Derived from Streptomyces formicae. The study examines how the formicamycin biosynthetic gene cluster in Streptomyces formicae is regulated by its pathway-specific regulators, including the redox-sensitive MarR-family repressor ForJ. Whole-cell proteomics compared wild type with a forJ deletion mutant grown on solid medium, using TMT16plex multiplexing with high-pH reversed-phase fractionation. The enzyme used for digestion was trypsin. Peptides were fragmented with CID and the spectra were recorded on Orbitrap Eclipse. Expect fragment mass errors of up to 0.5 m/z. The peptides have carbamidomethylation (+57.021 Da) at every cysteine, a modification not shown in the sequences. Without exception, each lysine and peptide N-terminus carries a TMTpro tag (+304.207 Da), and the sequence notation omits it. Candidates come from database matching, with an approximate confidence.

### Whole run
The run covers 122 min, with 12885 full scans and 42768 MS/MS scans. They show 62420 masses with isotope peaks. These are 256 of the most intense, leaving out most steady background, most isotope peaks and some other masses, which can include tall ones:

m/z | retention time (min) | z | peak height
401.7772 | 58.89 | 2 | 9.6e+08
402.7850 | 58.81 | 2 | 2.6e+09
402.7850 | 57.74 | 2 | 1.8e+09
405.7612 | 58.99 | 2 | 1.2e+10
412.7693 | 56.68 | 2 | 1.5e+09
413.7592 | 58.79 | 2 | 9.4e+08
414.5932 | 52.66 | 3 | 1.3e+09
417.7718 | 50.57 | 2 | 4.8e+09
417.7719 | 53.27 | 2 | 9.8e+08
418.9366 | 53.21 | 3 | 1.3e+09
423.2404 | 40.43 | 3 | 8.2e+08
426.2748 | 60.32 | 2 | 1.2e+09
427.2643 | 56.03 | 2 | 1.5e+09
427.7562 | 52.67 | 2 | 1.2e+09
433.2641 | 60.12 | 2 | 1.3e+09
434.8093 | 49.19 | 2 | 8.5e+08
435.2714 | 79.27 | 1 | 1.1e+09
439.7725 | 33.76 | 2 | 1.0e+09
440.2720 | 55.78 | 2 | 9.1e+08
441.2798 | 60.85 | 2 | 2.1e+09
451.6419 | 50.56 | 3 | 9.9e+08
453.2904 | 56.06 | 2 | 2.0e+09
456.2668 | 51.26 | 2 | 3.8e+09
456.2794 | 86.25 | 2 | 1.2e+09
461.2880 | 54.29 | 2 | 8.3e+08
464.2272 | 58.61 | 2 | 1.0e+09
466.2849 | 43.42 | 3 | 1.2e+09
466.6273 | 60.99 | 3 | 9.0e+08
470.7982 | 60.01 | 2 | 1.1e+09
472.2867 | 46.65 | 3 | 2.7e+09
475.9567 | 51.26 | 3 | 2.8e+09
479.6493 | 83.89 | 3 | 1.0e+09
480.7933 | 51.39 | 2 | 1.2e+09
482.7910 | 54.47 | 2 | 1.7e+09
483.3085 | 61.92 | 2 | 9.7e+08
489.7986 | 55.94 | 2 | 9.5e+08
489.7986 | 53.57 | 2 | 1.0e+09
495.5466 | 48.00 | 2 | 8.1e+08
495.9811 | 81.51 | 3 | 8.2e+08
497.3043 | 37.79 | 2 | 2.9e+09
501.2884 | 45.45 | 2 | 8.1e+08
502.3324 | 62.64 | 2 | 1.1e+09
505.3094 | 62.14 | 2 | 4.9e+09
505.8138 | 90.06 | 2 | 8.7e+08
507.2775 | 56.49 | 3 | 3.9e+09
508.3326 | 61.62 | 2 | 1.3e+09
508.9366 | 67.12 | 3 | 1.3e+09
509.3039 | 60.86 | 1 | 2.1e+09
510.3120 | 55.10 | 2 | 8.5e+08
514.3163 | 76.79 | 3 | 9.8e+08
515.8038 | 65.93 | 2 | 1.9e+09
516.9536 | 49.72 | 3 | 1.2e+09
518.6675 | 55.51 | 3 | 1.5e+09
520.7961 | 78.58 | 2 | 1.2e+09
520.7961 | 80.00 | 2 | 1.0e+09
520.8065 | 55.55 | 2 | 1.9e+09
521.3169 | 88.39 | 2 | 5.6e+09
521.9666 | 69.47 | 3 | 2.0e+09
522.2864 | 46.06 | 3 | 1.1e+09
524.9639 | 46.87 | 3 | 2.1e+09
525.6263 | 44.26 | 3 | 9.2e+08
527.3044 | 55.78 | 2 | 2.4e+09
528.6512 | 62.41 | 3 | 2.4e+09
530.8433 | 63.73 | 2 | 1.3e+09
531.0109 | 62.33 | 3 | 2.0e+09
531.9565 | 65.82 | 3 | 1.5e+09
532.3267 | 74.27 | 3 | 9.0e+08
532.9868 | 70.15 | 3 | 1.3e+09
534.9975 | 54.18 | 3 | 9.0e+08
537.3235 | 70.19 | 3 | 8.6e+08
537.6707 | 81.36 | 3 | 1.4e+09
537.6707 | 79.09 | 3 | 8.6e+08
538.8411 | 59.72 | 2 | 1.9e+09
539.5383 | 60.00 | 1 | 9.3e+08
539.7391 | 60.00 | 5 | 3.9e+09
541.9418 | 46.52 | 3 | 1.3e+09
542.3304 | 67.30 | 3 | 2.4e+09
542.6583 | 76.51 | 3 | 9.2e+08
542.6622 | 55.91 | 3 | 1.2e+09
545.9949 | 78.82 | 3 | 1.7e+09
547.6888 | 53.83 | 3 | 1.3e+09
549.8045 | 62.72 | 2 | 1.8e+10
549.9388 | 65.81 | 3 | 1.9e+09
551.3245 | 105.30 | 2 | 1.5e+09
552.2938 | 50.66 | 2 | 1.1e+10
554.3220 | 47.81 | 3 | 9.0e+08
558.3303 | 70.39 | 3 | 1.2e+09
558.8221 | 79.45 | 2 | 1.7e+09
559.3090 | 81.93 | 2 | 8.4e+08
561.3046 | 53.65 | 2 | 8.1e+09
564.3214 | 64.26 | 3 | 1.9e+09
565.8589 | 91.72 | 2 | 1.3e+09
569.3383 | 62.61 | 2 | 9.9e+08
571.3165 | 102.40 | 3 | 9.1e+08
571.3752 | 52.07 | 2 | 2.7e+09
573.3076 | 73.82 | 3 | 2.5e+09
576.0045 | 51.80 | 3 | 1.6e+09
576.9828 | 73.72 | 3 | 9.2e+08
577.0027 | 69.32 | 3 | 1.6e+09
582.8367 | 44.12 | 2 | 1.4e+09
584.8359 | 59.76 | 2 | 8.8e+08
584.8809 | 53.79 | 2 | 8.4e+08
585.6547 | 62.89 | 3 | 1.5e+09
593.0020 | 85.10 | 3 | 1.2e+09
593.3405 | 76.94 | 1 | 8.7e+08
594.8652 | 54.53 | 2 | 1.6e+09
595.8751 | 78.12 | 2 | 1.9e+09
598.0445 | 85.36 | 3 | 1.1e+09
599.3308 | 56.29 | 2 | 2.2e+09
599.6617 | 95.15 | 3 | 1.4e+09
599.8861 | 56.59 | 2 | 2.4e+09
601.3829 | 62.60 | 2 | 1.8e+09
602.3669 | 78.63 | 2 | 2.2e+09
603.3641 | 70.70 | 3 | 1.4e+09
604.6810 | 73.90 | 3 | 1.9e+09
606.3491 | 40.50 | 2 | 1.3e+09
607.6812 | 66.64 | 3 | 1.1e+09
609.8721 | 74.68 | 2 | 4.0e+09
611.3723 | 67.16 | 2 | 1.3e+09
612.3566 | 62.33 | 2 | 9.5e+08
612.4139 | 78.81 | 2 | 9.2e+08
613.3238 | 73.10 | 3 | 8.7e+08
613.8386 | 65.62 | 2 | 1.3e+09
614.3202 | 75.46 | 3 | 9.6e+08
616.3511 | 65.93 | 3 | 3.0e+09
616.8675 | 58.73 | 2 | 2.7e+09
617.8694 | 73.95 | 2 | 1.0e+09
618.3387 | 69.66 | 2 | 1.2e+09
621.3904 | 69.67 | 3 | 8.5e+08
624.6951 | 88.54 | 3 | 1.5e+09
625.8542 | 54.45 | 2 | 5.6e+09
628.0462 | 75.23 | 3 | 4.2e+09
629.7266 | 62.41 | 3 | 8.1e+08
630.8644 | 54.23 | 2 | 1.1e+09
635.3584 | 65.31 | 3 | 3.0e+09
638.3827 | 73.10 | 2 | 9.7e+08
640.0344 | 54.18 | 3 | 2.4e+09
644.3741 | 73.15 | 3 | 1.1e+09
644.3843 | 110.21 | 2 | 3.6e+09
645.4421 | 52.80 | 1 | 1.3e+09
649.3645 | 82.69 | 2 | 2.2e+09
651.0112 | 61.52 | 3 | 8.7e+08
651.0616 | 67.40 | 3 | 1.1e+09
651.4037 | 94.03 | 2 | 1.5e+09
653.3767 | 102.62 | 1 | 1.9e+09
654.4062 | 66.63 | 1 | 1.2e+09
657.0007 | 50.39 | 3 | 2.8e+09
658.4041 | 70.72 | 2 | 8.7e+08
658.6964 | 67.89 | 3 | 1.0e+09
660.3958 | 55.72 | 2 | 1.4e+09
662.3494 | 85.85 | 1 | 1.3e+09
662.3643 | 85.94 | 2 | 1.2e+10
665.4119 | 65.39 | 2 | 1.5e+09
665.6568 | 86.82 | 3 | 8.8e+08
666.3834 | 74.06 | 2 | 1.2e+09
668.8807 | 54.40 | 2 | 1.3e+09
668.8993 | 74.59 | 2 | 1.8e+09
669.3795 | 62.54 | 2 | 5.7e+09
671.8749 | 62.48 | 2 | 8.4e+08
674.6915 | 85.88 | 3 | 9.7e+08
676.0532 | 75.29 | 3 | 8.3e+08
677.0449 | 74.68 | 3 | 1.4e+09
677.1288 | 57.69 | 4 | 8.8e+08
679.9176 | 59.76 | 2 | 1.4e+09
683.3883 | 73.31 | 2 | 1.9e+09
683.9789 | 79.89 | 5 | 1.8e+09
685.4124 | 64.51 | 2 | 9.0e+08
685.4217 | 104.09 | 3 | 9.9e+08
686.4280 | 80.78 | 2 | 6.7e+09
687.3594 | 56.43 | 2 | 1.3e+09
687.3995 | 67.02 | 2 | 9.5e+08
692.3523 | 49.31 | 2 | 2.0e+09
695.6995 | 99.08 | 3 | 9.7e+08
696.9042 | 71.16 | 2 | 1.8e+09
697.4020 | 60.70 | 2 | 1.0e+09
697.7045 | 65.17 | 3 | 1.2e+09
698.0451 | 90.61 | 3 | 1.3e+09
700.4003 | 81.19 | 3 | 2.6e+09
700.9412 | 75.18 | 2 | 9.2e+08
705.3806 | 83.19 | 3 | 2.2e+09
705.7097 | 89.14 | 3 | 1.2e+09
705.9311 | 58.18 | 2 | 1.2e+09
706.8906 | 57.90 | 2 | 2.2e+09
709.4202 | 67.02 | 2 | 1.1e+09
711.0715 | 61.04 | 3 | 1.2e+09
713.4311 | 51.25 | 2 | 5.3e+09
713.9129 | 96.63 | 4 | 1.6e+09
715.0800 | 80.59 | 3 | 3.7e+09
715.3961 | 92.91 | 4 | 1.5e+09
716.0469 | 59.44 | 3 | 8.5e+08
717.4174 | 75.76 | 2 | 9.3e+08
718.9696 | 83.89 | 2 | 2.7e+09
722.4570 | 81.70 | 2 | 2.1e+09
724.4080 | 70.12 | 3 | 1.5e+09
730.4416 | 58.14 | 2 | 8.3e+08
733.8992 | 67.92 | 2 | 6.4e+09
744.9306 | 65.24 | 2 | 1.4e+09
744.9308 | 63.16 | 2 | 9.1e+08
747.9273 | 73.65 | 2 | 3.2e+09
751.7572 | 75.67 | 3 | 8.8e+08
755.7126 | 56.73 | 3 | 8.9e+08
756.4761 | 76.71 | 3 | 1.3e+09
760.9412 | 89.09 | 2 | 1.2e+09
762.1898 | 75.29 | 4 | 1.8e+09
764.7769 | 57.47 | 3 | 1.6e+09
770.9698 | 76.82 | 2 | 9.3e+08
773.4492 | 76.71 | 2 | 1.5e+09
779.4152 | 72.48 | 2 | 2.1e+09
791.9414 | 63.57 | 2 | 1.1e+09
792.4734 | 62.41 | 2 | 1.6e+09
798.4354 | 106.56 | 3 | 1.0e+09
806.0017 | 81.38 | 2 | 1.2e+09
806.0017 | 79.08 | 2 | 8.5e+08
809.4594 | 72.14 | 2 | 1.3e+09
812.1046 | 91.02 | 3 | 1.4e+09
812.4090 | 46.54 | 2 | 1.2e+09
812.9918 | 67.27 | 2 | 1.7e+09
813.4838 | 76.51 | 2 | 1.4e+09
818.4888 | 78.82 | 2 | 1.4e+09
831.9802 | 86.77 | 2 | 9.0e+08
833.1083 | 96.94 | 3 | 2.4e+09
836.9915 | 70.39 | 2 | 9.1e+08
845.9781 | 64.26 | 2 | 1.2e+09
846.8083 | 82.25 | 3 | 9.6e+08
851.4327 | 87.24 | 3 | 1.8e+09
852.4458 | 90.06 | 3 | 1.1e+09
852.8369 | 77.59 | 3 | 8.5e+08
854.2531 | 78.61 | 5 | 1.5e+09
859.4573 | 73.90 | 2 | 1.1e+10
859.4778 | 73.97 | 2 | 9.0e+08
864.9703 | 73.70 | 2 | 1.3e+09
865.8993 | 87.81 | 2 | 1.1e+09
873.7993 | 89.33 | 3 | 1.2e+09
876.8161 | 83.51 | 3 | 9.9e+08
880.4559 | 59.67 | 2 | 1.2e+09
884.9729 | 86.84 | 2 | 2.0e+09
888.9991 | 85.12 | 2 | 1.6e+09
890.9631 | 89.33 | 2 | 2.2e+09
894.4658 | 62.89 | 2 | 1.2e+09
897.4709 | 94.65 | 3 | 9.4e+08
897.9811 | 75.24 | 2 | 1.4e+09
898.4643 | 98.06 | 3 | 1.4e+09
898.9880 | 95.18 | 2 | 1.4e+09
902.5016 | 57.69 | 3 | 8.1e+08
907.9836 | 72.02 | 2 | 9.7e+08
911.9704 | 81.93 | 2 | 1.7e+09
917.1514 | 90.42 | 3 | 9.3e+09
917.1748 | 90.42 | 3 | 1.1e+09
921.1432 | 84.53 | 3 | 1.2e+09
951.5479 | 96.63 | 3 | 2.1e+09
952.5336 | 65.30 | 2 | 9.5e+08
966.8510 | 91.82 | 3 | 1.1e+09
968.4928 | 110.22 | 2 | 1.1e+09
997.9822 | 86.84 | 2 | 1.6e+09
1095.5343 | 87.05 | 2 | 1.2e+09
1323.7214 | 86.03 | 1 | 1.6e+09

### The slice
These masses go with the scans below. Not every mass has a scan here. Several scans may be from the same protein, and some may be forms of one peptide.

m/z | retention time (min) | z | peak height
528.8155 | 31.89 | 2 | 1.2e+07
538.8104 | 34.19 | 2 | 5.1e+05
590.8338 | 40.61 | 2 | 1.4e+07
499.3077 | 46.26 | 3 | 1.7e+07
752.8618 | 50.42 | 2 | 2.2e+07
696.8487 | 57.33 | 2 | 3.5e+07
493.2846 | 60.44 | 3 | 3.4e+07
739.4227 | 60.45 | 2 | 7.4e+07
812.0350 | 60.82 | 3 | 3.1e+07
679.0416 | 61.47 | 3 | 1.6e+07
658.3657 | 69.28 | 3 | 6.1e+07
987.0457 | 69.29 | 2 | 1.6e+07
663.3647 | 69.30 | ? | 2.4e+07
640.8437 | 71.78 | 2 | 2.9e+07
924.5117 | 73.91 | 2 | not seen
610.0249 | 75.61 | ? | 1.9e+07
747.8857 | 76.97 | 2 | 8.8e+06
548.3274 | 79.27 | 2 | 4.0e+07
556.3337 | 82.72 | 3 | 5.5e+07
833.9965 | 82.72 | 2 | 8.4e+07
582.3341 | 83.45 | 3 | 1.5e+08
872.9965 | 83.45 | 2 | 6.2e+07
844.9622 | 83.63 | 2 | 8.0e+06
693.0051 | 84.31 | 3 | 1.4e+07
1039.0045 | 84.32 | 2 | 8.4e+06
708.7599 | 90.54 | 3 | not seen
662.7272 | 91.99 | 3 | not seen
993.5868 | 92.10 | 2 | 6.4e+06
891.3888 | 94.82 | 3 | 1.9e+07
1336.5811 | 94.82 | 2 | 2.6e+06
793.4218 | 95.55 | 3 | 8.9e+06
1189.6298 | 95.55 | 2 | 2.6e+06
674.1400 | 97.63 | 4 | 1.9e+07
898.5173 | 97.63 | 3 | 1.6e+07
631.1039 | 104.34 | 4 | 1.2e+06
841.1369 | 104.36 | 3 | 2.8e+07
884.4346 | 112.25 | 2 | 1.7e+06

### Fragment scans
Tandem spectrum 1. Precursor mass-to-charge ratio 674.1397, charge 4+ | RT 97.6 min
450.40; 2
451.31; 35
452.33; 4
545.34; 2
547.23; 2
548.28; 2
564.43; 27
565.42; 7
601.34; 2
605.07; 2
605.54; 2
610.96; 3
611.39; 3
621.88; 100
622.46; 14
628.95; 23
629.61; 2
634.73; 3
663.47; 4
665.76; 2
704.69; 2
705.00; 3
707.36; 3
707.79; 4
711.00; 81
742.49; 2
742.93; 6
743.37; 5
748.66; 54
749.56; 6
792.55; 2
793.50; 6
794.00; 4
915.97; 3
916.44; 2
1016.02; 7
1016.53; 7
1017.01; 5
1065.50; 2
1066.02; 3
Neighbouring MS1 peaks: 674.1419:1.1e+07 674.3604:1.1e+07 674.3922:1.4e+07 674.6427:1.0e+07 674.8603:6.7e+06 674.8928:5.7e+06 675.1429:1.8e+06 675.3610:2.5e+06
Top candidate: ELVAHGFELLATSGTAEVLK
Est. probability: 90%
Competing matches: n/a
Labelled peaks: [(451.31, "y1"), (564.43, "y2"), (663.47, "y3"), (792.55, "y4"), (707.36, "b10++"), (742.93, "b11++"), (793.50, "b12++"), (915.97, "b15++"), (452.33, "y1 13C"), (565.42, "y2 13C")]

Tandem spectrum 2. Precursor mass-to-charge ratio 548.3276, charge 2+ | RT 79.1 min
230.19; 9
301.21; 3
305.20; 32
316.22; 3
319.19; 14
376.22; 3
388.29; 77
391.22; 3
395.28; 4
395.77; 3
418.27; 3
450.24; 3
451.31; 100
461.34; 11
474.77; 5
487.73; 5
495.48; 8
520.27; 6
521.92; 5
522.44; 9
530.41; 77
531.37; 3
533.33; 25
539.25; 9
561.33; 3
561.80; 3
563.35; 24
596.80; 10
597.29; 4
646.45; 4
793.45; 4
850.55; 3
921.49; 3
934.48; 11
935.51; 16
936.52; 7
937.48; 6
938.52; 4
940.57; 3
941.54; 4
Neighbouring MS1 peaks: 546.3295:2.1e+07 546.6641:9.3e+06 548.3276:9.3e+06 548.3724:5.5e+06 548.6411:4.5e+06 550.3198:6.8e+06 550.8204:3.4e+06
Top candidate: IDLFGAR
Est. probability: 90%
Competing matches: n/a
Labelled peaks: [(450.24, "y4"), (563.35, "y5"), (418.27, "b1"), (533.33, "b2"), (646.45, "b3"), (793.45, "b4"), (850.55, "b5"), (921.49, "b6"), (539.25, "prec-H2O++")]

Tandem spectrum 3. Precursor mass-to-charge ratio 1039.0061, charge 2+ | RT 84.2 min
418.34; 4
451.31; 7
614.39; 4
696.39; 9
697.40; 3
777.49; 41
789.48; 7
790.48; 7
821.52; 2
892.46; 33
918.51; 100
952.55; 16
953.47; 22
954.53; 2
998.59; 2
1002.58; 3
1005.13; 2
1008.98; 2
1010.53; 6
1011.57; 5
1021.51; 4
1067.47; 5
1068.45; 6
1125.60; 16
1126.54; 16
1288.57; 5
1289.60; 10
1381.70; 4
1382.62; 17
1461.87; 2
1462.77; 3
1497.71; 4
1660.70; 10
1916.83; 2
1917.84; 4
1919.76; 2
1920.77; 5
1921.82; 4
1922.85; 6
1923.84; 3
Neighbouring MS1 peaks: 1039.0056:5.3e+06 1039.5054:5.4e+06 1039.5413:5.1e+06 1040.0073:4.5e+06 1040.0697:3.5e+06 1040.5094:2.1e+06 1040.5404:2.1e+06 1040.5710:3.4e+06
Top candidate: IYDAQDDYPPFCLR
Est. probability: 85%
Competing matches: n/a
Labelled peaks: [(789.48, "y6"), (952.55, "y7"), (1067.47, "y8"), (1381.70, "y11"), (418.34, "b1"), (696.39, "b3"), (1010.53, "b6"), (1125.60, "b7"), (1288.57, "b8"), (821.52, "y13-H2O++"), (697.40, "b3 13C")]

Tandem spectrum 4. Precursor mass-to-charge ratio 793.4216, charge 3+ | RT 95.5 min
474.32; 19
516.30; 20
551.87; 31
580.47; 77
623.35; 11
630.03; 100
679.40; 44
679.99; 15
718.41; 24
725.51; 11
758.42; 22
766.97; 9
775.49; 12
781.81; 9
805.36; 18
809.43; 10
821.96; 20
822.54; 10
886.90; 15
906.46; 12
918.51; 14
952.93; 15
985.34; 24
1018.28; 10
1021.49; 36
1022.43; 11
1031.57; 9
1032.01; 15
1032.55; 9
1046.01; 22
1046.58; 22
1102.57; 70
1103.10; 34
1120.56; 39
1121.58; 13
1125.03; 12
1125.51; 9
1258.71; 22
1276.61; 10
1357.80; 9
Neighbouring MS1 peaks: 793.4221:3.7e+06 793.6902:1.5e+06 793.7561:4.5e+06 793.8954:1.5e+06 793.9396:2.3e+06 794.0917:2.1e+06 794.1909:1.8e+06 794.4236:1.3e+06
Top candidate: VLTNADLAGVVDTSDEWIR
Est. probability: 99%
Competing matches: n/a
Labelled peaks: [(474.32, "y3"), (718.41, "y5"), (805.36, "y6"), (906.46, "y7"), (1021.49, "y8"), (1120.56, "y9"), (1276.61, "y11"), (918.51, "b6"), (1031.57, "b7"), (516.30, "b7++"), (580.47, "b9++"), (1258.71, "b10"), (630.03, "b10++"), (1357.80, "b11"), (679.40, "b11++"), (952.93, "b16++"), (1046.01, "b17++"), (1102.57, "b18++"), (821.96, "b14-H2O++"), (775.49, "a5"), (551.87, "b8++ or y9-H2O++"), (1022.43, "y8 13C"), (1121.58, "y9 13C")]

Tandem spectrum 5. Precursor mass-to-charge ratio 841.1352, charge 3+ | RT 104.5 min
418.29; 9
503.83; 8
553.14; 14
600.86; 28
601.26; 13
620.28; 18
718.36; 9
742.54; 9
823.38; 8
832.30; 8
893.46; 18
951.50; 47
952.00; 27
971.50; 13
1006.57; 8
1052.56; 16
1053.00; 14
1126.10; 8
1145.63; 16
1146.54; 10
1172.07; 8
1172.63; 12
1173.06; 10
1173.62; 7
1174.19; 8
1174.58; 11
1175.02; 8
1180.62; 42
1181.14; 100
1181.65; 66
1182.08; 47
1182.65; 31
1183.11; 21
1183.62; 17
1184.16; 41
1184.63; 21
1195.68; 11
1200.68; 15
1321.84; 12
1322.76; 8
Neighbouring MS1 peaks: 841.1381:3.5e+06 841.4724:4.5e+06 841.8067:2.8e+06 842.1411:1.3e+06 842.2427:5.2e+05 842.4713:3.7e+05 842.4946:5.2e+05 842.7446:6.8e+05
Top candidate: LSDGSELVTDLVVFSAGVRPR
Est. probability: 90%
Competing matches: n/a
Labelled peaks: [(742.54, "y7"), (1200.68, "y11"), (600.86, "y11++"), (951.50, "y18++"), (1052.56, "y20++"), (418.29, "b1"), (620.28, "b3"), (893.46, "b6"), (1006.57, "b7"), (503.83, "b7++"), (1321.84, "b10"), (718.36, "b11++"), (1126.10, "b19++"), (1174.58, "b20++"), (971.50, "y9-NH3"), (1322.76, "b10 13C")]

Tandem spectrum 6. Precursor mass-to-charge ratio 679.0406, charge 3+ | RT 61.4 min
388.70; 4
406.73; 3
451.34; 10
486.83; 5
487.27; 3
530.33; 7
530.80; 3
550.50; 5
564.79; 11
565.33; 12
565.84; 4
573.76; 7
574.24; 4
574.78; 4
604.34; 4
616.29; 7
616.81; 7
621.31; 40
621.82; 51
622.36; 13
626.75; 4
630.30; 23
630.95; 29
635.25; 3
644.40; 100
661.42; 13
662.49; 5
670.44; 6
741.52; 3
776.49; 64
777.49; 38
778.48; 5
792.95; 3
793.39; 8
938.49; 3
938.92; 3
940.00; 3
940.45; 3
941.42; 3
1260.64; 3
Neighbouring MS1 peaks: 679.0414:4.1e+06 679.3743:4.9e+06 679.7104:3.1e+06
Top candidate: DAIHACSSLPEVK
Est. probability: 99%
Competing matches: n/a
Labelled peaks: [(451.34, "y1"), (550.50, "y2"), (776.49, "y4"), (604.34, "b3"), (741.52, "b4"), (406.73, "b5++"), (486.83, "b6++"), (530.33, "b7++"), (573.76, "b8++"), (630.30, "b9++"), (793.39, "b12++"), (661.42, "y3-H2O"), (564.79, "b8-H2O++"), (621.31, "b9-H2O++"), (777.49, "y4 13C")]

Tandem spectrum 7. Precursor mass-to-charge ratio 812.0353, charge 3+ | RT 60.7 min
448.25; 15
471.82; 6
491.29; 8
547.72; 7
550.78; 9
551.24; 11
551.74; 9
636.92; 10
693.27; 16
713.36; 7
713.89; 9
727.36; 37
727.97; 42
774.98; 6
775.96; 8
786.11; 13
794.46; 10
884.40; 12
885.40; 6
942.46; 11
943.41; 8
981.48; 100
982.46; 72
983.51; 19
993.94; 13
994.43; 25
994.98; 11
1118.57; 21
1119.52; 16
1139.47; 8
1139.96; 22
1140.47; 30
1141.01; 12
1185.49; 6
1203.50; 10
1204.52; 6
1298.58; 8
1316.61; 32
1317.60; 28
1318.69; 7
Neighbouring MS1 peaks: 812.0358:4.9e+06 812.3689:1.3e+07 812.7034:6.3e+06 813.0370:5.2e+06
Top candidate: FCGSGECTIHPGYTDICR
Est. probability: 90%
Competing matches: n/a
Labelled peaks: [(448.25, "y3"), (884.40, "y7"), (981.48, "y8"), (491.29, "y8++"), (1118.57, "y9"), (942.46, "b6"), (471.82, "b6++"), (1203.50, "b8"), (1316.61, "b9"), (727.36, "b10++"), (775.96, "b11++"), (994.43, "b15++"), (550.78, "y9-H2O++"), (1185.49, "b8-H2O"), (1298.58, "b9-H2O"), (885.40, "y7 13C"), (943.41, "b6 13C"), (982.46, "y8 13C"), (1119.52, "y9 13C"), (1204.52, "b8 13C"), (1317.60, "b9 13C")]

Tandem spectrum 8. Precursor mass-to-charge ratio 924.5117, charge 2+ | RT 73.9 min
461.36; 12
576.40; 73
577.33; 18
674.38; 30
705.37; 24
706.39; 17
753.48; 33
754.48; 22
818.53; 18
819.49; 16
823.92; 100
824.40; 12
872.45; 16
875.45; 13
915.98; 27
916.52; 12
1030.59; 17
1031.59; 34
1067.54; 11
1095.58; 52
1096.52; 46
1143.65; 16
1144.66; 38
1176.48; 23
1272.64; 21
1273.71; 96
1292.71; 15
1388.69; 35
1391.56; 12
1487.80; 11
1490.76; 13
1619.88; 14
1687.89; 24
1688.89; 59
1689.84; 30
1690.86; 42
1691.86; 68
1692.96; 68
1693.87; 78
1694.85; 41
Top candidate: GVDELGGYPVVVRPS
Est. probability: 99%
Competing matches: n/a
Labelled peaks: [(753.48, "y7"), (916.52, "y8"), (1030.59, "y10"), (1143.65, "y11"), (1272.64, "y12"), (461.36, "b2"), (576.40, "b3"), (705.37, "b4"), (818.53, "b5"), (875.45, "b6"), (1095.58, "b8"), (1273.71, "b10-H2O"), (1067.54, "a8"), (577.33, "b3 13C")]

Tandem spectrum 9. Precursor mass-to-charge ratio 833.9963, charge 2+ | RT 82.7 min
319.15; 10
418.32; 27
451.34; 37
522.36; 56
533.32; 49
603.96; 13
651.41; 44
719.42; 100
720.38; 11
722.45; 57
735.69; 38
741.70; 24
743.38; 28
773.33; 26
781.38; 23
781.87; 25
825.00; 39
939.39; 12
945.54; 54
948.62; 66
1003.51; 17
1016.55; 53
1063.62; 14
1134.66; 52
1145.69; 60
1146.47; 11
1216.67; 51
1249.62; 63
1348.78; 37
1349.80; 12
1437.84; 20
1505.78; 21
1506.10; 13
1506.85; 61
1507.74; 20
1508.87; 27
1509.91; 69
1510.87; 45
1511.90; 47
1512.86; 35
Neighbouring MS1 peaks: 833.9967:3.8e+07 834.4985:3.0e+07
Top candidate: LDADLLAEAK
Est. probability: 99%
Competing matches: n/a
Labelled peaks: [(451.34, "y1"), (522.36, "y2"), (651.41, "y3"), (722.45, "y4"), (948.62, "y6"), (1063.62, "y7"), (1134.66, "y8"), (1249.62, "y9"), (418.32, "b1"), (533.32, "b2"), (719.42, "b4"), (945.54, "b6"), (1016.55, "b7"), (1145.69, "b8"), (1216.67, "b9"), (825.00, "prec-H2O++"), (720.38, "b4 13C")]

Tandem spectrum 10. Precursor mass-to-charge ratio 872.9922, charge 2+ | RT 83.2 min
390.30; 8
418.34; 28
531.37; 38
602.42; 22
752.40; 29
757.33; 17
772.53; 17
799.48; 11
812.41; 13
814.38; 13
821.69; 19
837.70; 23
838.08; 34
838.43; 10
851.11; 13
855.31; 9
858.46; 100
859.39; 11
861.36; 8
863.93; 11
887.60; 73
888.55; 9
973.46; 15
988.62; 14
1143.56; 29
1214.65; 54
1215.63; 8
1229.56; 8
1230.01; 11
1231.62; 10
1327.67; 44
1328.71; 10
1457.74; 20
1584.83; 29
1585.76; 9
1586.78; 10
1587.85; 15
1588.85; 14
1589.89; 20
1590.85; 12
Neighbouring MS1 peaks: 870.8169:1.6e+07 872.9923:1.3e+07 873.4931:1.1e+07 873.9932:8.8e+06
Top candidate: LLAGLDTPEGGELR
Est. probability: 99%
Competing matches: n/a
Labelled peaks: [(757.33, "y7"), (858.46, "y8"), (973.46, "y9"), (1143.56, "y11"), (1214.65, "y12"), (1327.67, "y13"), (418.34, "b1"), (602.42, "b3"), (772.53, "b5"), (887.60, "b6"), (988.62, "b7"), (1457.74, "b12"), (390.30, "a1"), (531.37, "b2 or y5"), (863.93, "prec-H2O++"), (859.39, "y8 13C"), (888.55, "b6 13C"), (1215.63, "y12 13C")]

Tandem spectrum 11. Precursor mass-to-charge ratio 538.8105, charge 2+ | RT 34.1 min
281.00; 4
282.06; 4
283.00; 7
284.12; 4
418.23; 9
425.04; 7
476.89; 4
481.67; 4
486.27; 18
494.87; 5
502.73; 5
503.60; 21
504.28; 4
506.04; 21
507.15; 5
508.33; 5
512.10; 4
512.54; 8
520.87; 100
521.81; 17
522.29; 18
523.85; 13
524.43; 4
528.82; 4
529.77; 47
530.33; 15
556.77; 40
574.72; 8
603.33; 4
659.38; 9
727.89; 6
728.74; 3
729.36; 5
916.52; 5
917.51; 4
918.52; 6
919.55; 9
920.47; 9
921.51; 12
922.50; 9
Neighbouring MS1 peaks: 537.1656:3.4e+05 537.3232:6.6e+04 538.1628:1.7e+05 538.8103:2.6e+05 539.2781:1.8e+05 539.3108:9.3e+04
Top candidate: IGQGNQR
Est. probability: 45%
Competing matches: n/a
Labelled peaks: [(659.38, "y6"), (418.23, "b1"), (603.33, "b3"), (529.77, "prec-H2O++")]

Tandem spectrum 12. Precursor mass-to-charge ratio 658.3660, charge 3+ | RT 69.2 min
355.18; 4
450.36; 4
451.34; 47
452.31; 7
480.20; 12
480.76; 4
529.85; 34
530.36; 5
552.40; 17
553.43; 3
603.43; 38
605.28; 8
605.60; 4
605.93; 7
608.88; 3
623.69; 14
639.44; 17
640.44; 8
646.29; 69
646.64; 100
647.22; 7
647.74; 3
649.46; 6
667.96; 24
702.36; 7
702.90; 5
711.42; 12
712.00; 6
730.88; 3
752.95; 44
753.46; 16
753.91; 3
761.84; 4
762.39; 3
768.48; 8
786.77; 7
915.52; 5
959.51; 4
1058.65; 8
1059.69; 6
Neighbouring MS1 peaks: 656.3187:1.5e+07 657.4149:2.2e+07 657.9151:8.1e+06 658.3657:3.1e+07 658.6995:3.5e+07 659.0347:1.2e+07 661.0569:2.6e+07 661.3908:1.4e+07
Top candidate: AGATPQEVFESTK
Est. probability: 99%
Competing matches: n/a
Labelled peaks: [(451.34, "y1"), (552.40, "y2"), (639.44, "y3"), (768.48, "y4"), (915.52, "y5"), (605.28, "b4"), (959.51, "b7"), (480.20, "b7++"), (1058.65, "b8"), (529.85, "b8++"), (603.43, "b9++"), (667.96, "b10++"), (711.42, "b11++"), (752.95, "b12-H2O++"), (452.31, "y1 13C"), (553.43, "y2 13C"), (640.44, "y3 13C"), (1059.69, "b8 13C")]

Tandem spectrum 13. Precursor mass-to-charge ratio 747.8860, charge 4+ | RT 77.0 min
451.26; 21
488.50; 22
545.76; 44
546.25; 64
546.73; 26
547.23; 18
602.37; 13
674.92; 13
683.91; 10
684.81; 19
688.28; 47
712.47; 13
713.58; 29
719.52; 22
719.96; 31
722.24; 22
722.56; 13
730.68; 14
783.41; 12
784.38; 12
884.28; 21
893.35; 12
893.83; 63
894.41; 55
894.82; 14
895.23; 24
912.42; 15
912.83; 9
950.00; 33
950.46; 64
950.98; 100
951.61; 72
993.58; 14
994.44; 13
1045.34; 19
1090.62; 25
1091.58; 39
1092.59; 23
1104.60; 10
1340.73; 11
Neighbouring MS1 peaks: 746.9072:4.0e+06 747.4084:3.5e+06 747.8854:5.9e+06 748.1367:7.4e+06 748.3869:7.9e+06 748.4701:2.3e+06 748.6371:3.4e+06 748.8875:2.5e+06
Top candidate: RIDMLSAYEESGELPPIPAHHPQP
Est. probability: 60%
Competing matches: n/a
Labelled peaks: [(783.41, "y7"), (993.58, "y9"), (1090.62, "y10"), (545.76, "y10++"), (602.37, "y11++"), (1091.58, "b7"), (893.83, "b13++"), (950.46, "b14++"), (1092.59, "b7 13C")]

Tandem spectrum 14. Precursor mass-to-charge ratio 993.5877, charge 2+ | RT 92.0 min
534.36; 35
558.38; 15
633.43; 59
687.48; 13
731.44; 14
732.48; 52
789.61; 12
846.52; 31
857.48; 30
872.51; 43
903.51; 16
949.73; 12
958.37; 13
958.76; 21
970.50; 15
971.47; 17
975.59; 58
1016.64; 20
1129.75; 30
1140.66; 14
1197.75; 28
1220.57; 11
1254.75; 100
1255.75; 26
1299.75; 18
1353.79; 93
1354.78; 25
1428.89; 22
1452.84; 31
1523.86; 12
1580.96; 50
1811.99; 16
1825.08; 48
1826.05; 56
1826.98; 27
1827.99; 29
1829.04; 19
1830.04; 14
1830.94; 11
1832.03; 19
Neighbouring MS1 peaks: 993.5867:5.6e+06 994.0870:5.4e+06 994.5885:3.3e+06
Top candidate: TGAVVGGGLLGLEAAGALR
Est. probability: 99%
Competing matches: n/a
Labelled peaks: [(558.38, "y6"), (687.48, "y7"), (857.48, "y9"), (970.50, "y10"), (1140.66, "y12"), (1197.75, "y13"), (1254.75, "y14"), (1353.79, "y15"), (1452.84, "y16"), (1523.86, "y17"), (1580.96, "y18"), (534.36, "b3"), (633.43, "b4"), (732.48, "b5"), (789.61, "b6"), (846.52, "b7"), (903.51, "b8"), (1016.64, "b9"), (1129.75, "b10"), (1299.75, "b12"), (1428.89, "b13"), (1811.99, "b18"), (1255.75, "y14 13C"), (1354.78, "y15 13C")]

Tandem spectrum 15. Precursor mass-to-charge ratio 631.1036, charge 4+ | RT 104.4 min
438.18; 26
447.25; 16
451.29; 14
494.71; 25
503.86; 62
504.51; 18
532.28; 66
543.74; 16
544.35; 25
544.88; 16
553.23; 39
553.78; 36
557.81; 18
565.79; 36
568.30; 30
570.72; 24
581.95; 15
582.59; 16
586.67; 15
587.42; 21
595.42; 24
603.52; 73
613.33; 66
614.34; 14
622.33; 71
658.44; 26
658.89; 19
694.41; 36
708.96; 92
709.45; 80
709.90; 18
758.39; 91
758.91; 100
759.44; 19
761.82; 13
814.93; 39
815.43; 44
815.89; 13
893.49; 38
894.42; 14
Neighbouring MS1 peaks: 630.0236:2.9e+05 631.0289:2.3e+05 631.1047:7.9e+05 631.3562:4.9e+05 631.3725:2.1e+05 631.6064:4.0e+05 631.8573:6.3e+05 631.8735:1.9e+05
Top candidate: LSDGSELVTDLVVFSAGVRPR
Est. probability: 90%
Competing matches: n/a
Labelled peaks: [(544.35, "y10++"), (658.44, "y12++"), (708.96, "y13++"), (758.39, "y14++"), (815.43, "y15++"), (893.49, "b6"), (894.42, "b6 13C")]

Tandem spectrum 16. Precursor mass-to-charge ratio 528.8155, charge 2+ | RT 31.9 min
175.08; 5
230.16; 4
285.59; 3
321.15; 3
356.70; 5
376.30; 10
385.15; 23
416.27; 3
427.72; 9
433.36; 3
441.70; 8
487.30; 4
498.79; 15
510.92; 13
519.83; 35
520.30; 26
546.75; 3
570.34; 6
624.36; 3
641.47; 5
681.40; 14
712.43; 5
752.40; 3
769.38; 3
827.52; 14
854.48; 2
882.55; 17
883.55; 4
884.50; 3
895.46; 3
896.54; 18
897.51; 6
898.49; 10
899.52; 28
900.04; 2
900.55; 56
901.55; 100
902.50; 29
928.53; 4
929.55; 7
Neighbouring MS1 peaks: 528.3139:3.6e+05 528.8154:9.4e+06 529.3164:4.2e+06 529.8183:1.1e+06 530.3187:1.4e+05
Top candidate: AGHAAGLR
Est. probability: 99%
Competing matches: n/a
Labelled peaks: [(175.08, "y1"), (416.27, "y4"), (487.30, "y5"), (624.36, "y6"), (681.40, "y7"), (376.30, "b1"), (433.36, "b2"), (570.34, "b3"), (641.47, "b4"), (712.43, "b5"), (356.70, "b5++"), (769.38, "b6"), (385.15, "b6++"), (882.55, "b7"), (441.70, "b7++"), (752.40, "b6-NH3"), (854.48, "a7"), (519.83, "prec-H2O++"), (883.55, "b7 13C")]

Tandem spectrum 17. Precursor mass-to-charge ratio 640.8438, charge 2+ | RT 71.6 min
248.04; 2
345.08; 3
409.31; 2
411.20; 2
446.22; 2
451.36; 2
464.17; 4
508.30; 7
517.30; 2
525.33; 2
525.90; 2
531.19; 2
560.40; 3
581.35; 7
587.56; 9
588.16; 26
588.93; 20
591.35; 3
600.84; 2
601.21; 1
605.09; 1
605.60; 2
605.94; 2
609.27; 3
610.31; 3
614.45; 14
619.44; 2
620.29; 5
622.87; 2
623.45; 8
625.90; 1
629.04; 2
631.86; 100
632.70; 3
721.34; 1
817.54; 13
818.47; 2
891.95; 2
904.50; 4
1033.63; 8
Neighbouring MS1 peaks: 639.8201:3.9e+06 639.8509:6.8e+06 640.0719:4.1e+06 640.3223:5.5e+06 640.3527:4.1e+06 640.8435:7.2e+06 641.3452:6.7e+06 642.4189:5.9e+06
Top candidate: AALAWSEQT
Est. probability: 99%
Competing matches: n/a
Labelled peaks: [(464.17, "y4"), (560.40, "b3"), (817.54, "b5"), (904.50, "b6"), (1033.63, "b7"), (614.45, "b4-NH3"), (631.86, "prec-H2O++"), (818.47, "b5 13C")]

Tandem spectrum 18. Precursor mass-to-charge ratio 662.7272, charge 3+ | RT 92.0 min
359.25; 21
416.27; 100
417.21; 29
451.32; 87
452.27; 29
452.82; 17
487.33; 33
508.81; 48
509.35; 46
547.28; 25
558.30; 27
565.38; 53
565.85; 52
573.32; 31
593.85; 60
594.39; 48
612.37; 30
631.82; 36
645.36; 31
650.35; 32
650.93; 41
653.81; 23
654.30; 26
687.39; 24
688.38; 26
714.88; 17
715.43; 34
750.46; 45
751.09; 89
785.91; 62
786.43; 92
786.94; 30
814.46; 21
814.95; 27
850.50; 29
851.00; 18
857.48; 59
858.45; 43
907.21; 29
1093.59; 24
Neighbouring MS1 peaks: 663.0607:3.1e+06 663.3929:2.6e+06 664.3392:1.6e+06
Same neutral mass as scan 14, in a different charge state and at about the same time. Shared peaks include scan 14's y6, y7 and y9.
Top candidate: TGAVVGGGLLGLEAAGALR
Est. probability: 90%
Competing matches: n/a
Labelled peaks: [(359.25, "y3"), (416.27, "y4"), (487.33, "y5"), (558.30, "y6"), (687.39, "y7"), (857.48, "y9"), (508.81, "b9++"), (565.38, "b10++"), (593.85, "b11++"), (650.35, "b12++"), (714.88, "b13++"), (750.46, "b14++"), (786.43, "b15++"), (814.95, "b16++"), (417.21, "y4 13C")]

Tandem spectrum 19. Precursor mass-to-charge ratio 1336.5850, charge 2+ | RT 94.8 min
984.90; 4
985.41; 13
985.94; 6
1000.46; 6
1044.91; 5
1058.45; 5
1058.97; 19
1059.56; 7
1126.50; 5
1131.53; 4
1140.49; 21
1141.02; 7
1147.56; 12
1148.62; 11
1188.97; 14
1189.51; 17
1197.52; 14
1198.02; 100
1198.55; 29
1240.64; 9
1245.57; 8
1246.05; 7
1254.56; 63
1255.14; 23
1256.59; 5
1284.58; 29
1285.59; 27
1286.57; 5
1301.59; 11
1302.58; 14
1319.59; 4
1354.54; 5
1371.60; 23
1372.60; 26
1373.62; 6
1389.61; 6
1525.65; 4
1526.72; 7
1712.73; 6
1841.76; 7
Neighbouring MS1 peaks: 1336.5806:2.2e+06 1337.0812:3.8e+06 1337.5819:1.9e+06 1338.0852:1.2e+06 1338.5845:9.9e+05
Top candidate: CNFCNFHSPNEEQFYDLF
Est. probability: 75%
Competing matches: n/a
Labelled peaks: [(1301.59, "y10"), (1525.65, "y12"), (1000.46, "b5"), (1147.56, "b6"), (1284.58, "b7"), (1371.60, "b8"), (1197.52, "b16++"), (1354.54, "b8-NH3"), (1256.59, "a7"), (1148.62, "b6 13C"), (1285.59, "b7 13C")]

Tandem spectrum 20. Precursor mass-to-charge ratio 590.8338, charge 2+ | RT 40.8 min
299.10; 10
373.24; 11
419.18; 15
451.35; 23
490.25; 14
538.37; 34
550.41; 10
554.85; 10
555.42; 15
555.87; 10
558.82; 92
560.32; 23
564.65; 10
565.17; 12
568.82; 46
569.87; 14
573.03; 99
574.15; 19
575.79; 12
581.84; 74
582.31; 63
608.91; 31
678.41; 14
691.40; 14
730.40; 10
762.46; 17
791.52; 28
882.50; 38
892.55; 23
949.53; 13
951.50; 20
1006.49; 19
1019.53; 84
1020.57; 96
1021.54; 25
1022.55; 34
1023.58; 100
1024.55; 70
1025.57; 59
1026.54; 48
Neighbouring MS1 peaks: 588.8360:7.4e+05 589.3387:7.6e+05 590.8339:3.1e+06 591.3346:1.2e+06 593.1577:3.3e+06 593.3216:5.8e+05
Top candidate: NATSITGGR
Est. probability: 99%
Competing matches: n/a
Labelled peaks: [(691.40, "y7"), (762.46, "y8"), (419.18, "b1"), (490.25, "b2"), (678.41, "b4"), (791.52, "b5"), (892.55, "b6"), (949.53, "b7"), (1006.49, "b8"), (581.84, "prec-H2O++")]

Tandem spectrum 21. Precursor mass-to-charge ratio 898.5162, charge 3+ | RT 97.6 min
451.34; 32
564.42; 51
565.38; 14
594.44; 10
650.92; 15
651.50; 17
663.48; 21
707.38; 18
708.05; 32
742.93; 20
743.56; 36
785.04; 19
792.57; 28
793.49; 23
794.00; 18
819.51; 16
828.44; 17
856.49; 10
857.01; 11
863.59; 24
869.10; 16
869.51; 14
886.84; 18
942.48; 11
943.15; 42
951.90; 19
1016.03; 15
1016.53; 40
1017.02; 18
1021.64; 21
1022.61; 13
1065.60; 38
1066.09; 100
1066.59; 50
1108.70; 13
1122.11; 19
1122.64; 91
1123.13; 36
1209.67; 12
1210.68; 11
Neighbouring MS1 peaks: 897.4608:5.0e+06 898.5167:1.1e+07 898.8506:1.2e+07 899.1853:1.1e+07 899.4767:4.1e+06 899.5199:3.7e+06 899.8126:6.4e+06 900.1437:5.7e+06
Same neutral mass as scan 1, in a different charge state and at about the same time. The peaks in common include scan 1's b10++, b11++, y1, y2, y3 and y4.
Top candidate: ELVAHGFELLATSGTAEVLK
Est. probability: 99%
Competing matches: n/a
Labelled peaks: [(451.34, "y1"), (564.42, "y2"), (663.48, "y3"), (792.57, "y4"), (863.59, "y5"), (1021.64, "y7"), (1108.70, "y8"), (1209.67, "y9"), (594.44, "b8++"), (650.92, "b9++"), (707.38, "b10++"), (742.93, "b11++"), (951.90, "b16++"), (1016.53, "b17++"), (1065.60, "b18++"), (856.49, "b14-H2O++"), (942.48, "b16-H2O++"), (565.38, "y2 13C"), (1022.61, "y7 13C"), (1210.68, "y9 13C")]

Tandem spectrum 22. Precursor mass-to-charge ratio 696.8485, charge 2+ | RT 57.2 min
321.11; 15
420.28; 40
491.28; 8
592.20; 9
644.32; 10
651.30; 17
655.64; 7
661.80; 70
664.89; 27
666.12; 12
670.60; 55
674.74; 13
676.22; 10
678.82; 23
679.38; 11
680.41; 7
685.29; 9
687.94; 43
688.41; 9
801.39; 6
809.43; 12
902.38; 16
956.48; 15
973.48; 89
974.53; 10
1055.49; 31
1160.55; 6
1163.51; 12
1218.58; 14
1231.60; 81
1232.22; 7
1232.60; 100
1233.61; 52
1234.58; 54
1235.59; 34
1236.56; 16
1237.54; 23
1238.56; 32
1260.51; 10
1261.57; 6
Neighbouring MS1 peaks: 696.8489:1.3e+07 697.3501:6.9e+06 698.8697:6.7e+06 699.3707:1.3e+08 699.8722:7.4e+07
Top candidate: DATGCFVYR
Est. probability: 99%
Competing matches: n/a
Labelled peaks: [(801.39, "y6"), (902.38, "y7"), (973.48, "y8"), (420.28, "b1"), (491.28, "b2"), (809.43, "b5"), (956.48, "b6"), (1055.49, "b7"), (1218.58, "b8"), (321.11, "y2-NH3"), (687.94, "prec-H2O++"), (974.53, "y8 13C")]

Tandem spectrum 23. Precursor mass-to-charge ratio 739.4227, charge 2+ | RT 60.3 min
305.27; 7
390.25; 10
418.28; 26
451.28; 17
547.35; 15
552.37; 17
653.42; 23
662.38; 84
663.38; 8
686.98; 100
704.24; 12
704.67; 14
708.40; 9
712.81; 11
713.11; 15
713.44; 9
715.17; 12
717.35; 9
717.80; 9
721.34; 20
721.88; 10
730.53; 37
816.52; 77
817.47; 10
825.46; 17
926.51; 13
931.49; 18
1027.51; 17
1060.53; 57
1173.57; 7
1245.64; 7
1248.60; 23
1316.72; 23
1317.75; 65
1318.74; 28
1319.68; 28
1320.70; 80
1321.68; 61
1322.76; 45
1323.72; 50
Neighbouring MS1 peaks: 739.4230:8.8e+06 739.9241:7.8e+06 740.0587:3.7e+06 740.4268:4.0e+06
Top candidate: IEDYTTK
Est. probability: 99%
Competing matches: n/a
Labelled peaks: [(451.28, "y1"), (552.37, "y2"), (653.42, "y3"), (816.52, "y4"), (931.49, "y5"), (1060.53, "y6"), (418.28, "b1"), (547.35, "b2"), (662.38, "b3"), (825.46, "b4"), (926.51, "b5"), (1027.51, "b6"), (390.25, "a1"), (730.53, "prec-H2O++"), (663.38, "b3 13C"), (817.47, "y4 13C")]

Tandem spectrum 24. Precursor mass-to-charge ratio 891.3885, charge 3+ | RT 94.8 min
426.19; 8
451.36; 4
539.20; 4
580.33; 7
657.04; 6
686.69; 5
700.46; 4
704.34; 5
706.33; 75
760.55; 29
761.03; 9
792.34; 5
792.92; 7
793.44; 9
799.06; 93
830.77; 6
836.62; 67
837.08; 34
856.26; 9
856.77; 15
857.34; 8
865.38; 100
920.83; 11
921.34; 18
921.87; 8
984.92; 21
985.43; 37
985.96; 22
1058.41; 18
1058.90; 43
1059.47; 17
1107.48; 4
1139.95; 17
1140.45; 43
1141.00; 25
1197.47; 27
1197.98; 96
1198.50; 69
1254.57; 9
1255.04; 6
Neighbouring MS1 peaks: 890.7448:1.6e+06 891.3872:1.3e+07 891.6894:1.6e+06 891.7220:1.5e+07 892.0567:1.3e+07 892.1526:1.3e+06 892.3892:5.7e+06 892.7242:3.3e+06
Top candidate: CNFCNFHSPNEEQFYDLF
Est. probability: 90%
Competing matches: n/a
Labelled peaks: [(704.34, "y5"), (836.62, "y13++"), (792.34, "b10++"), (856.77, "b11++"), (921.34, "b12++"), (984.92, "b13++"), (1058.90, "b14++"), (1140.45, "b15++"), (1197.98, "b16++"), (539.20, "y4-H2O")]

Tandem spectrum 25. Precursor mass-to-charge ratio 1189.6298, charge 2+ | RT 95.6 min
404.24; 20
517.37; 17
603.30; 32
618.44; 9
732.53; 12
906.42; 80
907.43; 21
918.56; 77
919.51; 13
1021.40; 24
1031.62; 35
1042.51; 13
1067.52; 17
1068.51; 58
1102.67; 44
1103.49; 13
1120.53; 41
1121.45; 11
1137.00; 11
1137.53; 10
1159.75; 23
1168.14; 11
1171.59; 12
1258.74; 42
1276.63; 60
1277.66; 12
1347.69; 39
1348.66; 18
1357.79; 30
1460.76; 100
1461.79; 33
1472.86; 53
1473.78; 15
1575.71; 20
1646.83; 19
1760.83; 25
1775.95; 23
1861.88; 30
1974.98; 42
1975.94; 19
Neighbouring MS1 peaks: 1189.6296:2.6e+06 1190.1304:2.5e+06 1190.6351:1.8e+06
Same neutral mass as scan 4, at another charge and at about the same time. Shared peaks include scan 4's b6, b7, b10, b11, y7, y8, y9 and y11.
Top candidate: VLTNADLAGVVDTSDEWIR
Est. probability: 99%
Competing matches: n/a
Labelled peaks: [(603.30, "y4"), (906.42, "y7"), (1021.40, "y8"), (1120.53, "y9"), (1276.63, "y11"), (1347.69, "y12"), (1460.76, "y13"), (1575.71, "y14"), (1646.83, "y15"), (1760.83, "y16"), (1861.88, "y17"), (1974.98, "y18"), (404.24, "b1"), (517.37, "b2"), (618.44, "b3"), (732.53, "b4"), (918.56, "b6"), (1031.62, "b7"), (1102.67, "b8"), (1159.75, "b9"), (1258.74, "b10"), (1357.79, "b11"), (1472.86, "b12"), (1775.95, "b15"), (907.43, "y7 13C"), (919.51, "b6 13C"), (1121.45, "y9 13C"), (1277.66, "y11 13C"), (1348.66, "y12 13C"), (1461.79, "y13 13C"), (1473.78, "b12 13C"), (1975.94, "y18 13C")]

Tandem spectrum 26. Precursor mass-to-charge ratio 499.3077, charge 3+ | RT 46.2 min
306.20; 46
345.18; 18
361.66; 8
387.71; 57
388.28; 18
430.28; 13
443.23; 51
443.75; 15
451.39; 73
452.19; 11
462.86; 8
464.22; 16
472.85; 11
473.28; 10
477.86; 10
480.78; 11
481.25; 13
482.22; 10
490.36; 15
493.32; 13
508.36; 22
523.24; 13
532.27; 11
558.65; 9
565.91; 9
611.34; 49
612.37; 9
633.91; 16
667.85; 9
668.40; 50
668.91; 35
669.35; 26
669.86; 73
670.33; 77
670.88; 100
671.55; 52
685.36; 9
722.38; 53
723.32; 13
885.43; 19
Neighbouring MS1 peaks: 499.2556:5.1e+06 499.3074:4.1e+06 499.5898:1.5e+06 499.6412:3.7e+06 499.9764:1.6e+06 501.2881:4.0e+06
Top candidate: RVEVAEGK
Est. probability: 90%
Competing matches: n/a
Labelled peaks: [(451.39, "y1"), (508.36, "y2"), (345.18, "b3++"), (430.28, "b5++"), (523.24, "b7++"), (490.36, "y2-H2O"), (532.27, "a2"), (493.32, "prec-H2O+++"), (452.19, "y1 13C")]

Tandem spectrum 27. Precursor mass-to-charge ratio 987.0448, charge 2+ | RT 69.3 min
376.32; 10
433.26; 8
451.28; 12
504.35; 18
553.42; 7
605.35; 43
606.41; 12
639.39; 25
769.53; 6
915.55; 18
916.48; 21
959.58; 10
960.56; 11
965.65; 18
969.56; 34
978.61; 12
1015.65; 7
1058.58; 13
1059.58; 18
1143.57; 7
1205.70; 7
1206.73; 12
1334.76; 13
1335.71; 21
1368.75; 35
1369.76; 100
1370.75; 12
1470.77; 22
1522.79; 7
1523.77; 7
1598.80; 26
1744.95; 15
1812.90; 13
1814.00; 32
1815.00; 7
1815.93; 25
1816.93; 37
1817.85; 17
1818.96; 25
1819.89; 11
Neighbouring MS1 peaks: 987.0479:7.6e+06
Same neutral mass as scan 12, in a different charge state and at about the same time. Recurring here: that scan's b4, b7, b8, y1, y3 and y5.
Top candidate: AGATPQEVFESTK
Est. probability: 99%
Competing matches: n/a
Labelled peaks: [(451.28, "y1"), (639.39, "y3"), (915.55, "y5"), (1143.57, "y7"), (1368.75, "y9"), (376.32, "b1"), (433.26, "b2"), (504.35, "b3"), (605.35, "b4"), (959.58, "b7"), (1058.58, "b8"), (1205.70, "b9"), (1334.76, "b10"), (606.41, "b4 13C")]

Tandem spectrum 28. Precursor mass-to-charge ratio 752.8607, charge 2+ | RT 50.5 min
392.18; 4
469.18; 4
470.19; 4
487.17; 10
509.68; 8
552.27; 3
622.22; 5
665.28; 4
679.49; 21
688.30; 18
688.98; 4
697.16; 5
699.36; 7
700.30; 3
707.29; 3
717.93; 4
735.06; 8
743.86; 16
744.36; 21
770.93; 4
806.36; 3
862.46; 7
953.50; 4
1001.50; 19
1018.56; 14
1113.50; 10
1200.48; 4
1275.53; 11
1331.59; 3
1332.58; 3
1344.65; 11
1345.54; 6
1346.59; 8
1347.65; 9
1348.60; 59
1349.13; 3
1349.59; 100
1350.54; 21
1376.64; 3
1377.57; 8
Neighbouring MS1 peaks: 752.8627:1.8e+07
Top candidate: SCFYRPQNE
Est. probability: 99%
Competing matches: n/a
Labelled peaks: [(487.17, "y4"), (806.36, "y6"), (953.50, "y7"), (1113.50, "y8"), (392.18, "b1"), (552.27, "b2"), (699.36, "b3"), (862.46, "b4"), (1018.56, "b5"), (509.68, "b5++"), (679.49, "b8++"), (469.18, "y4-H2O"), (470.19, "y4-NH3"), (1001.50, "b5-NH3"), (743.86, "prec-H2O++"), (700.30, "b3 13C")]

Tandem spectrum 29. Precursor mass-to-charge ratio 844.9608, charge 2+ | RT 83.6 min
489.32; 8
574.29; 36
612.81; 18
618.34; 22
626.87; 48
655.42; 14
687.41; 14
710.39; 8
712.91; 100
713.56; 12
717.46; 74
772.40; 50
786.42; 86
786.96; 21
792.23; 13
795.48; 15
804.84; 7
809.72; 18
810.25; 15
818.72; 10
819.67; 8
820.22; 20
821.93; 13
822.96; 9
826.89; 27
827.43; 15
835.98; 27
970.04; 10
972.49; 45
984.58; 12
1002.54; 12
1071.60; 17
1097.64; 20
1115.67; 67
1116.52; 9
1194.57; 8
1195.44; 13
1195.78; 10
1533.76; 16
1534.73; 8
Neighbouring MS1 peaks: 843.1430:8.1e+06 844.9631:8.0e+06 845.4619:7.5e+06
Top candidate: ALEVPSTLHGDFV
Est. probability: 99%
Competing matches: n/a
Labelled peaks: [(574.29, "y5"), (687.41, "y6"), (972.49, "y9"), (1071.60, "y10"), (489.32, "b2"), (618.34, "b3"), (717.46, "b4"), (1002.54, "b7"), (1115.67, "b8"), (626.87, "b9++"), (655.42, "b10++"), (712.91, "b11++"), (984.58, "b7-H2O"), (1097.64, "b8-H2O"), (786.42, "b12++ or a5"), (835.98, "prec-H2O++"), (1116.52, "b8 13C")]

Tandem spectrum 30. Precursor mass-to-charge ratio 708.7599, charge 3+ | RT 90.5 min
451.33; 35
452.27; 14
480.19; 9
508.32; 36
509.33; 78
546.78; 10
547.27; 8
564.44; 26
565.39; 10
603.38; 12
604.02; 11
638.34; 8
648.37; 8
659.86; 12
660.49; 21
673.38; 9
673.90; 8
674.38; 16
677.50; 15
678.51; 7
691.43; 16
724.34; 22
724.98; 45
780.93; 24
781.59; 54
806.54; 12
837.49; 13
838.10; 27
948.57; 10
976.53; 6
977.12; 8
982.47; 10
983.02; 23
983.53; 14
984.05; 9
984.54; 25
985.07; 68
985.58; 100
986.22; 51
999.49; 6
Top candidate: YRPQNELLELLK
Est. probability: 99%
Competing matches: n/a
Labelled peaks: [(451.33, "y1"), (564.44, "y2"), (677.50, "y3"), (806.54, "y4"), (638.34, "y8++"), (546.78, "b6++"), (603.38, "b7++"), (659.86, "b8++"), (724.34, "b9++"), (780.93, "b10++"), (837.49, "b11++"), (452.27, "y1 13C"), (565.39, "y2 13C"), (678.51, "y3 13C")]

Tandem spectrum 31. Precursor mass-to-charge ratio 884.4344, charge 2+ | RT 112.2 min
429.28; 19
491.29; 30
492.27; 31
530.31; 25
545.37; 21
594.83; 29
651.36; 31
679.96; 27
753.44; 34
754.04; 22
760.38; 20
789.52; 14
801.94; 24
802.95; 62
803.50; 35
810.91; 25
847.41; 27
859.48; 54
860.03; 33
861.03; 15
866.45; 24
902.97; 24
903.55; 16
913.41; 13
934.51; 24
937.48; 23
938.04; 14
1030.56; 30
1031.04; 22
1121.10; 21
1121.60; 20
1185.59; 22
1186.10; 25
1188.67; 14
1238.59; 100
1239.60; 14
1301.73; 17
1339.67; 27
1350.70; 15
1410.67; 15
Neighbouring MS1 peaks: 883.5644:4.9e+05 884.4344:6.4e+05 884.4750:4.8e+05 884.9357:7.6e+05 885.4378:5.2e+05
Top candidate: unassigned

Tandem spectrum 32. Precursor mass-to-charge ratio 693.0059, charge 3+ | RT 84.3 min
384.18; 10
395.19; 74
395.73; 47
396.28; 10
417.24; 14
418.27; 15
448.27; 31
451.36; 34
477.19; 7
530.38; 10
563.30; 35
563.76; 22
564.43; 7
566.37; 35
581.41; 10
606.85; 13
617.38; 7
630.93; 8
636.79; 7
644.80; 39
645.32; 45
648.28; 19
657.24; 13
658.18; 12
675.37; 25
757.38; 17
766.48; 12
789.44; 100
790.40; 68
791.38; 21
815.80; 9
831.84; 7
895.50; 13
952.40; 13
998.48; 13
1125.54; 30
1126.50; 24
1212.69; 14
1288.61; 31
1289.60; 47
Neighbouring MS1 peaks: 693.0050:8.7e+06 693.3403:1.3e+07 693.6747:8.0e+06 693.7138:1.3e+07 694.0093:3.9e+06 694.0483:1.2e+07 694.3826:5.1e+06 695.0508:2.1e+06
Same neutral mass as scan 3, in a different charge state and at about the same time. The peaks in common include that scan's b1, b7, b8, y6 and y7.
Top candidate: IYDAQDDYPPFCLR
Est. probability: 90%
Competing matches: n/a
Labelled peaks: [(448.27, "y3"), (789.44, "y6"), (395.19, "y6++"), (952.40, "y7"), (477.19, "y7++"), (418.27, "b1"), (581.41, "b2"), (384.18, "b4++"), (895.50, "b5"), (1125.54, "b7"), (563.30, "b7++"), (1288.61, "b8"), (644.80, "b8++"), (815.80, "b11++"), (675.37, "y5-NH3"), (1126.50, "b7 13C")]

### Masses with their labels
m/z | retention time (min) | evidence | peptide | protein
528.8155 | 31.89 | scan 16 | AGHAAGLR | Radical SAM domain protein (A0A291QKE9)
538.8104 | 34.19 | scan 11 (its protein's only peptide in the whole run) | IGQGNQR (only a guess) | Response regulatory domain-containing protein (A0A291QAE5), if the peptide is right (rests on one peptide)
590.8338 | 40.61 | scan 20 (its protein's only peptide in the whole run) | NATSITGGR | Uncharacterized protein (A0A291Q0T6) (rests on one peptide)
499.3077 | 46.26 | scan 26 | RVEVAEGK | Methionine ABC transporter ATP-binding protein (A0A291QJY4)
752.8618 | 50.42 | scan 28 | SCFYRPQNE | Radical SAM domain protein (A0A291QKE9)
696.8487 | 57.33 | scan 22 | DATGCFVYR | assimilatory sulfite reductase (ferredoxin) (A0A291Q7V3)
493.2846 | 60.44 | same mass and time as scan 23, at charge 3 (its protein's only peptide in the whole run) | IEDYTTK | DUF8017 domain-containing protein (A0A291Q358) (rests on one peptide)
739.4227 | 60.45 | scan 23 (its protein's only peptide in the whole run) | IEDYTTK | DUF8017 domain-containing protein (A0A291Q358) (rests on one peptide)
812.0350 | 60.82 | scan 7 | FCGSGECTIHPGYTDICR | Radical SAM domain protein (A0A291QKE9)
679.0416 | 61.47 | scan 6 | DAIHACSSLPEVK | assimilatory sulfite reductase (ferredoxin) (A0A291Q7V3)
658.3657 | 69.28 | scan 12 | AGATPQEVFESTK | carB
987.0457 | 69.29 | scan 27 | AGATPQEVFESTK | carB
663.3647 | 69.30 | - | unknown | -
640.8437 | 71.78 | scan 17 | AALAWSEQT | Ribose-5-phosphate isomerase B (A0A291Q8M2)
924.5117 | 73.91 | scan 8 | GVDELGGYPVVVRPS | carB
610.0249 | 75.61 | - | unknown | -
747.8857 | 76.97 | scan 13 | RIDMLSAYEESGELPPIPAHHPQP (uncertain) | Ribose-5-phosphate isomerase B (A0A291Q8M2), if the peptide is right
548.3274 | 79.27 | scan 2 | IDLFGAR | assimilatory sulfite reductase (ferredoxin) (A0A291Q7V3)
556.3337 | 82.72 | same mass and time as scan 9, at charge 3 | LDADLLAEAK | carB
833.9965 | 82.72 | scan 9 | LDADLLAEAK | carB
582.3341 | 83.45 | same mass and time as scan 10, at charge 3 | LLAGLDTPEGGELR | Methionine ABC transporter ATP-binding protein (A0A291QJY4)
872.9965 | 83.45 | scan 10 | LLAGLDTPEGGELR | Methionine ABC transporter ATP-binding protein (A0A291QJY4)
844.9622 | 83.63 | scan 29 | ALEVPSTLHGDFV | Radical SAM domain protein (A0A291QKE9)
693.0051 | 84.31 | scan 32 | IYDAQDDYPPFCLR | Ribose-5-phosphate isomerase B (A0A291Q8M2)
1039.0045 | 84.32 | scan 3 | IYDAQDDYPPFCLR | Ribose-5-phosphate isomerase B (A0A291Q8M2)
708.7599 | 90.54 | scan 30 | YRPQNELLELLK | Radical SAM domain protein (A0A291QKE9)
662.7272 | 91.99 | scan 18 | TGAVVGGGLLGLEAAGALR | assimilatory sulfite reductase (ferredoxin) (A0A291Q7V3)
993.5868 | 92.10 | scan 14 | TGAVVGGGLLGLEAAGALR | assimilatory sulfite reductase (ferredoxin) (A0A291Q7V3)
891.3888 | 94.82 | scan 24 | CNFCNFHSPNEEQFYDLF | Radical SAM domain protein (A0A291QKE9)
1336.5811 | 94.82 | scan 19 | CNFCNFHSPNEEQFYDLF (uncertain) | Radical SAM domain protein (A0A291QKE9), if the peptide is right
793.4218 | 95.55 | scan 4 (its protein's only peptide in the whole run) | VLTNADLAGVVDTSDEWIR | fabH (rests on one peptide)
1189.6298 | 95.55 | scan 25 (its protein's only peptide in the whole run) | VLTNADLAGVVDTSDEWIR | fabH (rests on one peptide)
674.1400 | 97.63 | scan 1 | ELVAHGFELLATSGTAEVLK | carB
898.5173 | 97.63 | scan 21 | ELVAHGFELLATSGTAEVLK | carB
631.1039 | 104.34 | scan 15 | LSDGSELVTDLVVFSAGVRPR | assimilatory sulfite reductase (ferredoxin) (A0A291Q7V3)
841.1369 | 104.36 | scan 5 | LSDGSELVTDLVVFSAGVRPR | assimilatory sulfite reductase (ferredoxin) (A0A291Q7V3)
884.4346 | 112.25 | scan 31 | unknown | -

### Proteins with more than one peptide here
- Scans 1, 8, 9, 12, 21 and 27: 4 peptides of Carbamoyl phosphate synthase large chain (carB, A0A291Q485). These scans cover residues 163-177, 447-459, 484-493 and 981-1000 of its 1102 residues.
- Scans 2, 5, 6, 14, 15, 18 and 22: 5 peptides of assimilatory sulfite reductase (ferredoxin) (KY5_2545, A0A291Q7V3). These scans cover residues 137-145, 163-181, 242-262, 447-459 and 615-621 of its 862 residues.
- Scans 3, 17 and 32: 2 peptides of Ribose-5-phosphate isomerase B (KY5_2756c, A0A291Q8M2). These scans cover residues 36-49 and 84-92 of its 161 residues. Scan 13 may belong here too.
- Scans 7, 16, 24, 28, 29 and 30: 6 peptides of Radical SAM domain protein (KY5_6968c, A0A291QKE9). These scans cover residues 68-85, 113-138, 361-375 and 389-401 of its 401 residues. Scan 19 may belong here too.
- Scans 10 and 26: 2 peptides of Methionine ABC transporter ATP-binding protein (KY5_7112, A0A291QJY4). These scans cover residues 49-62 and 538-545 of its 551 residues.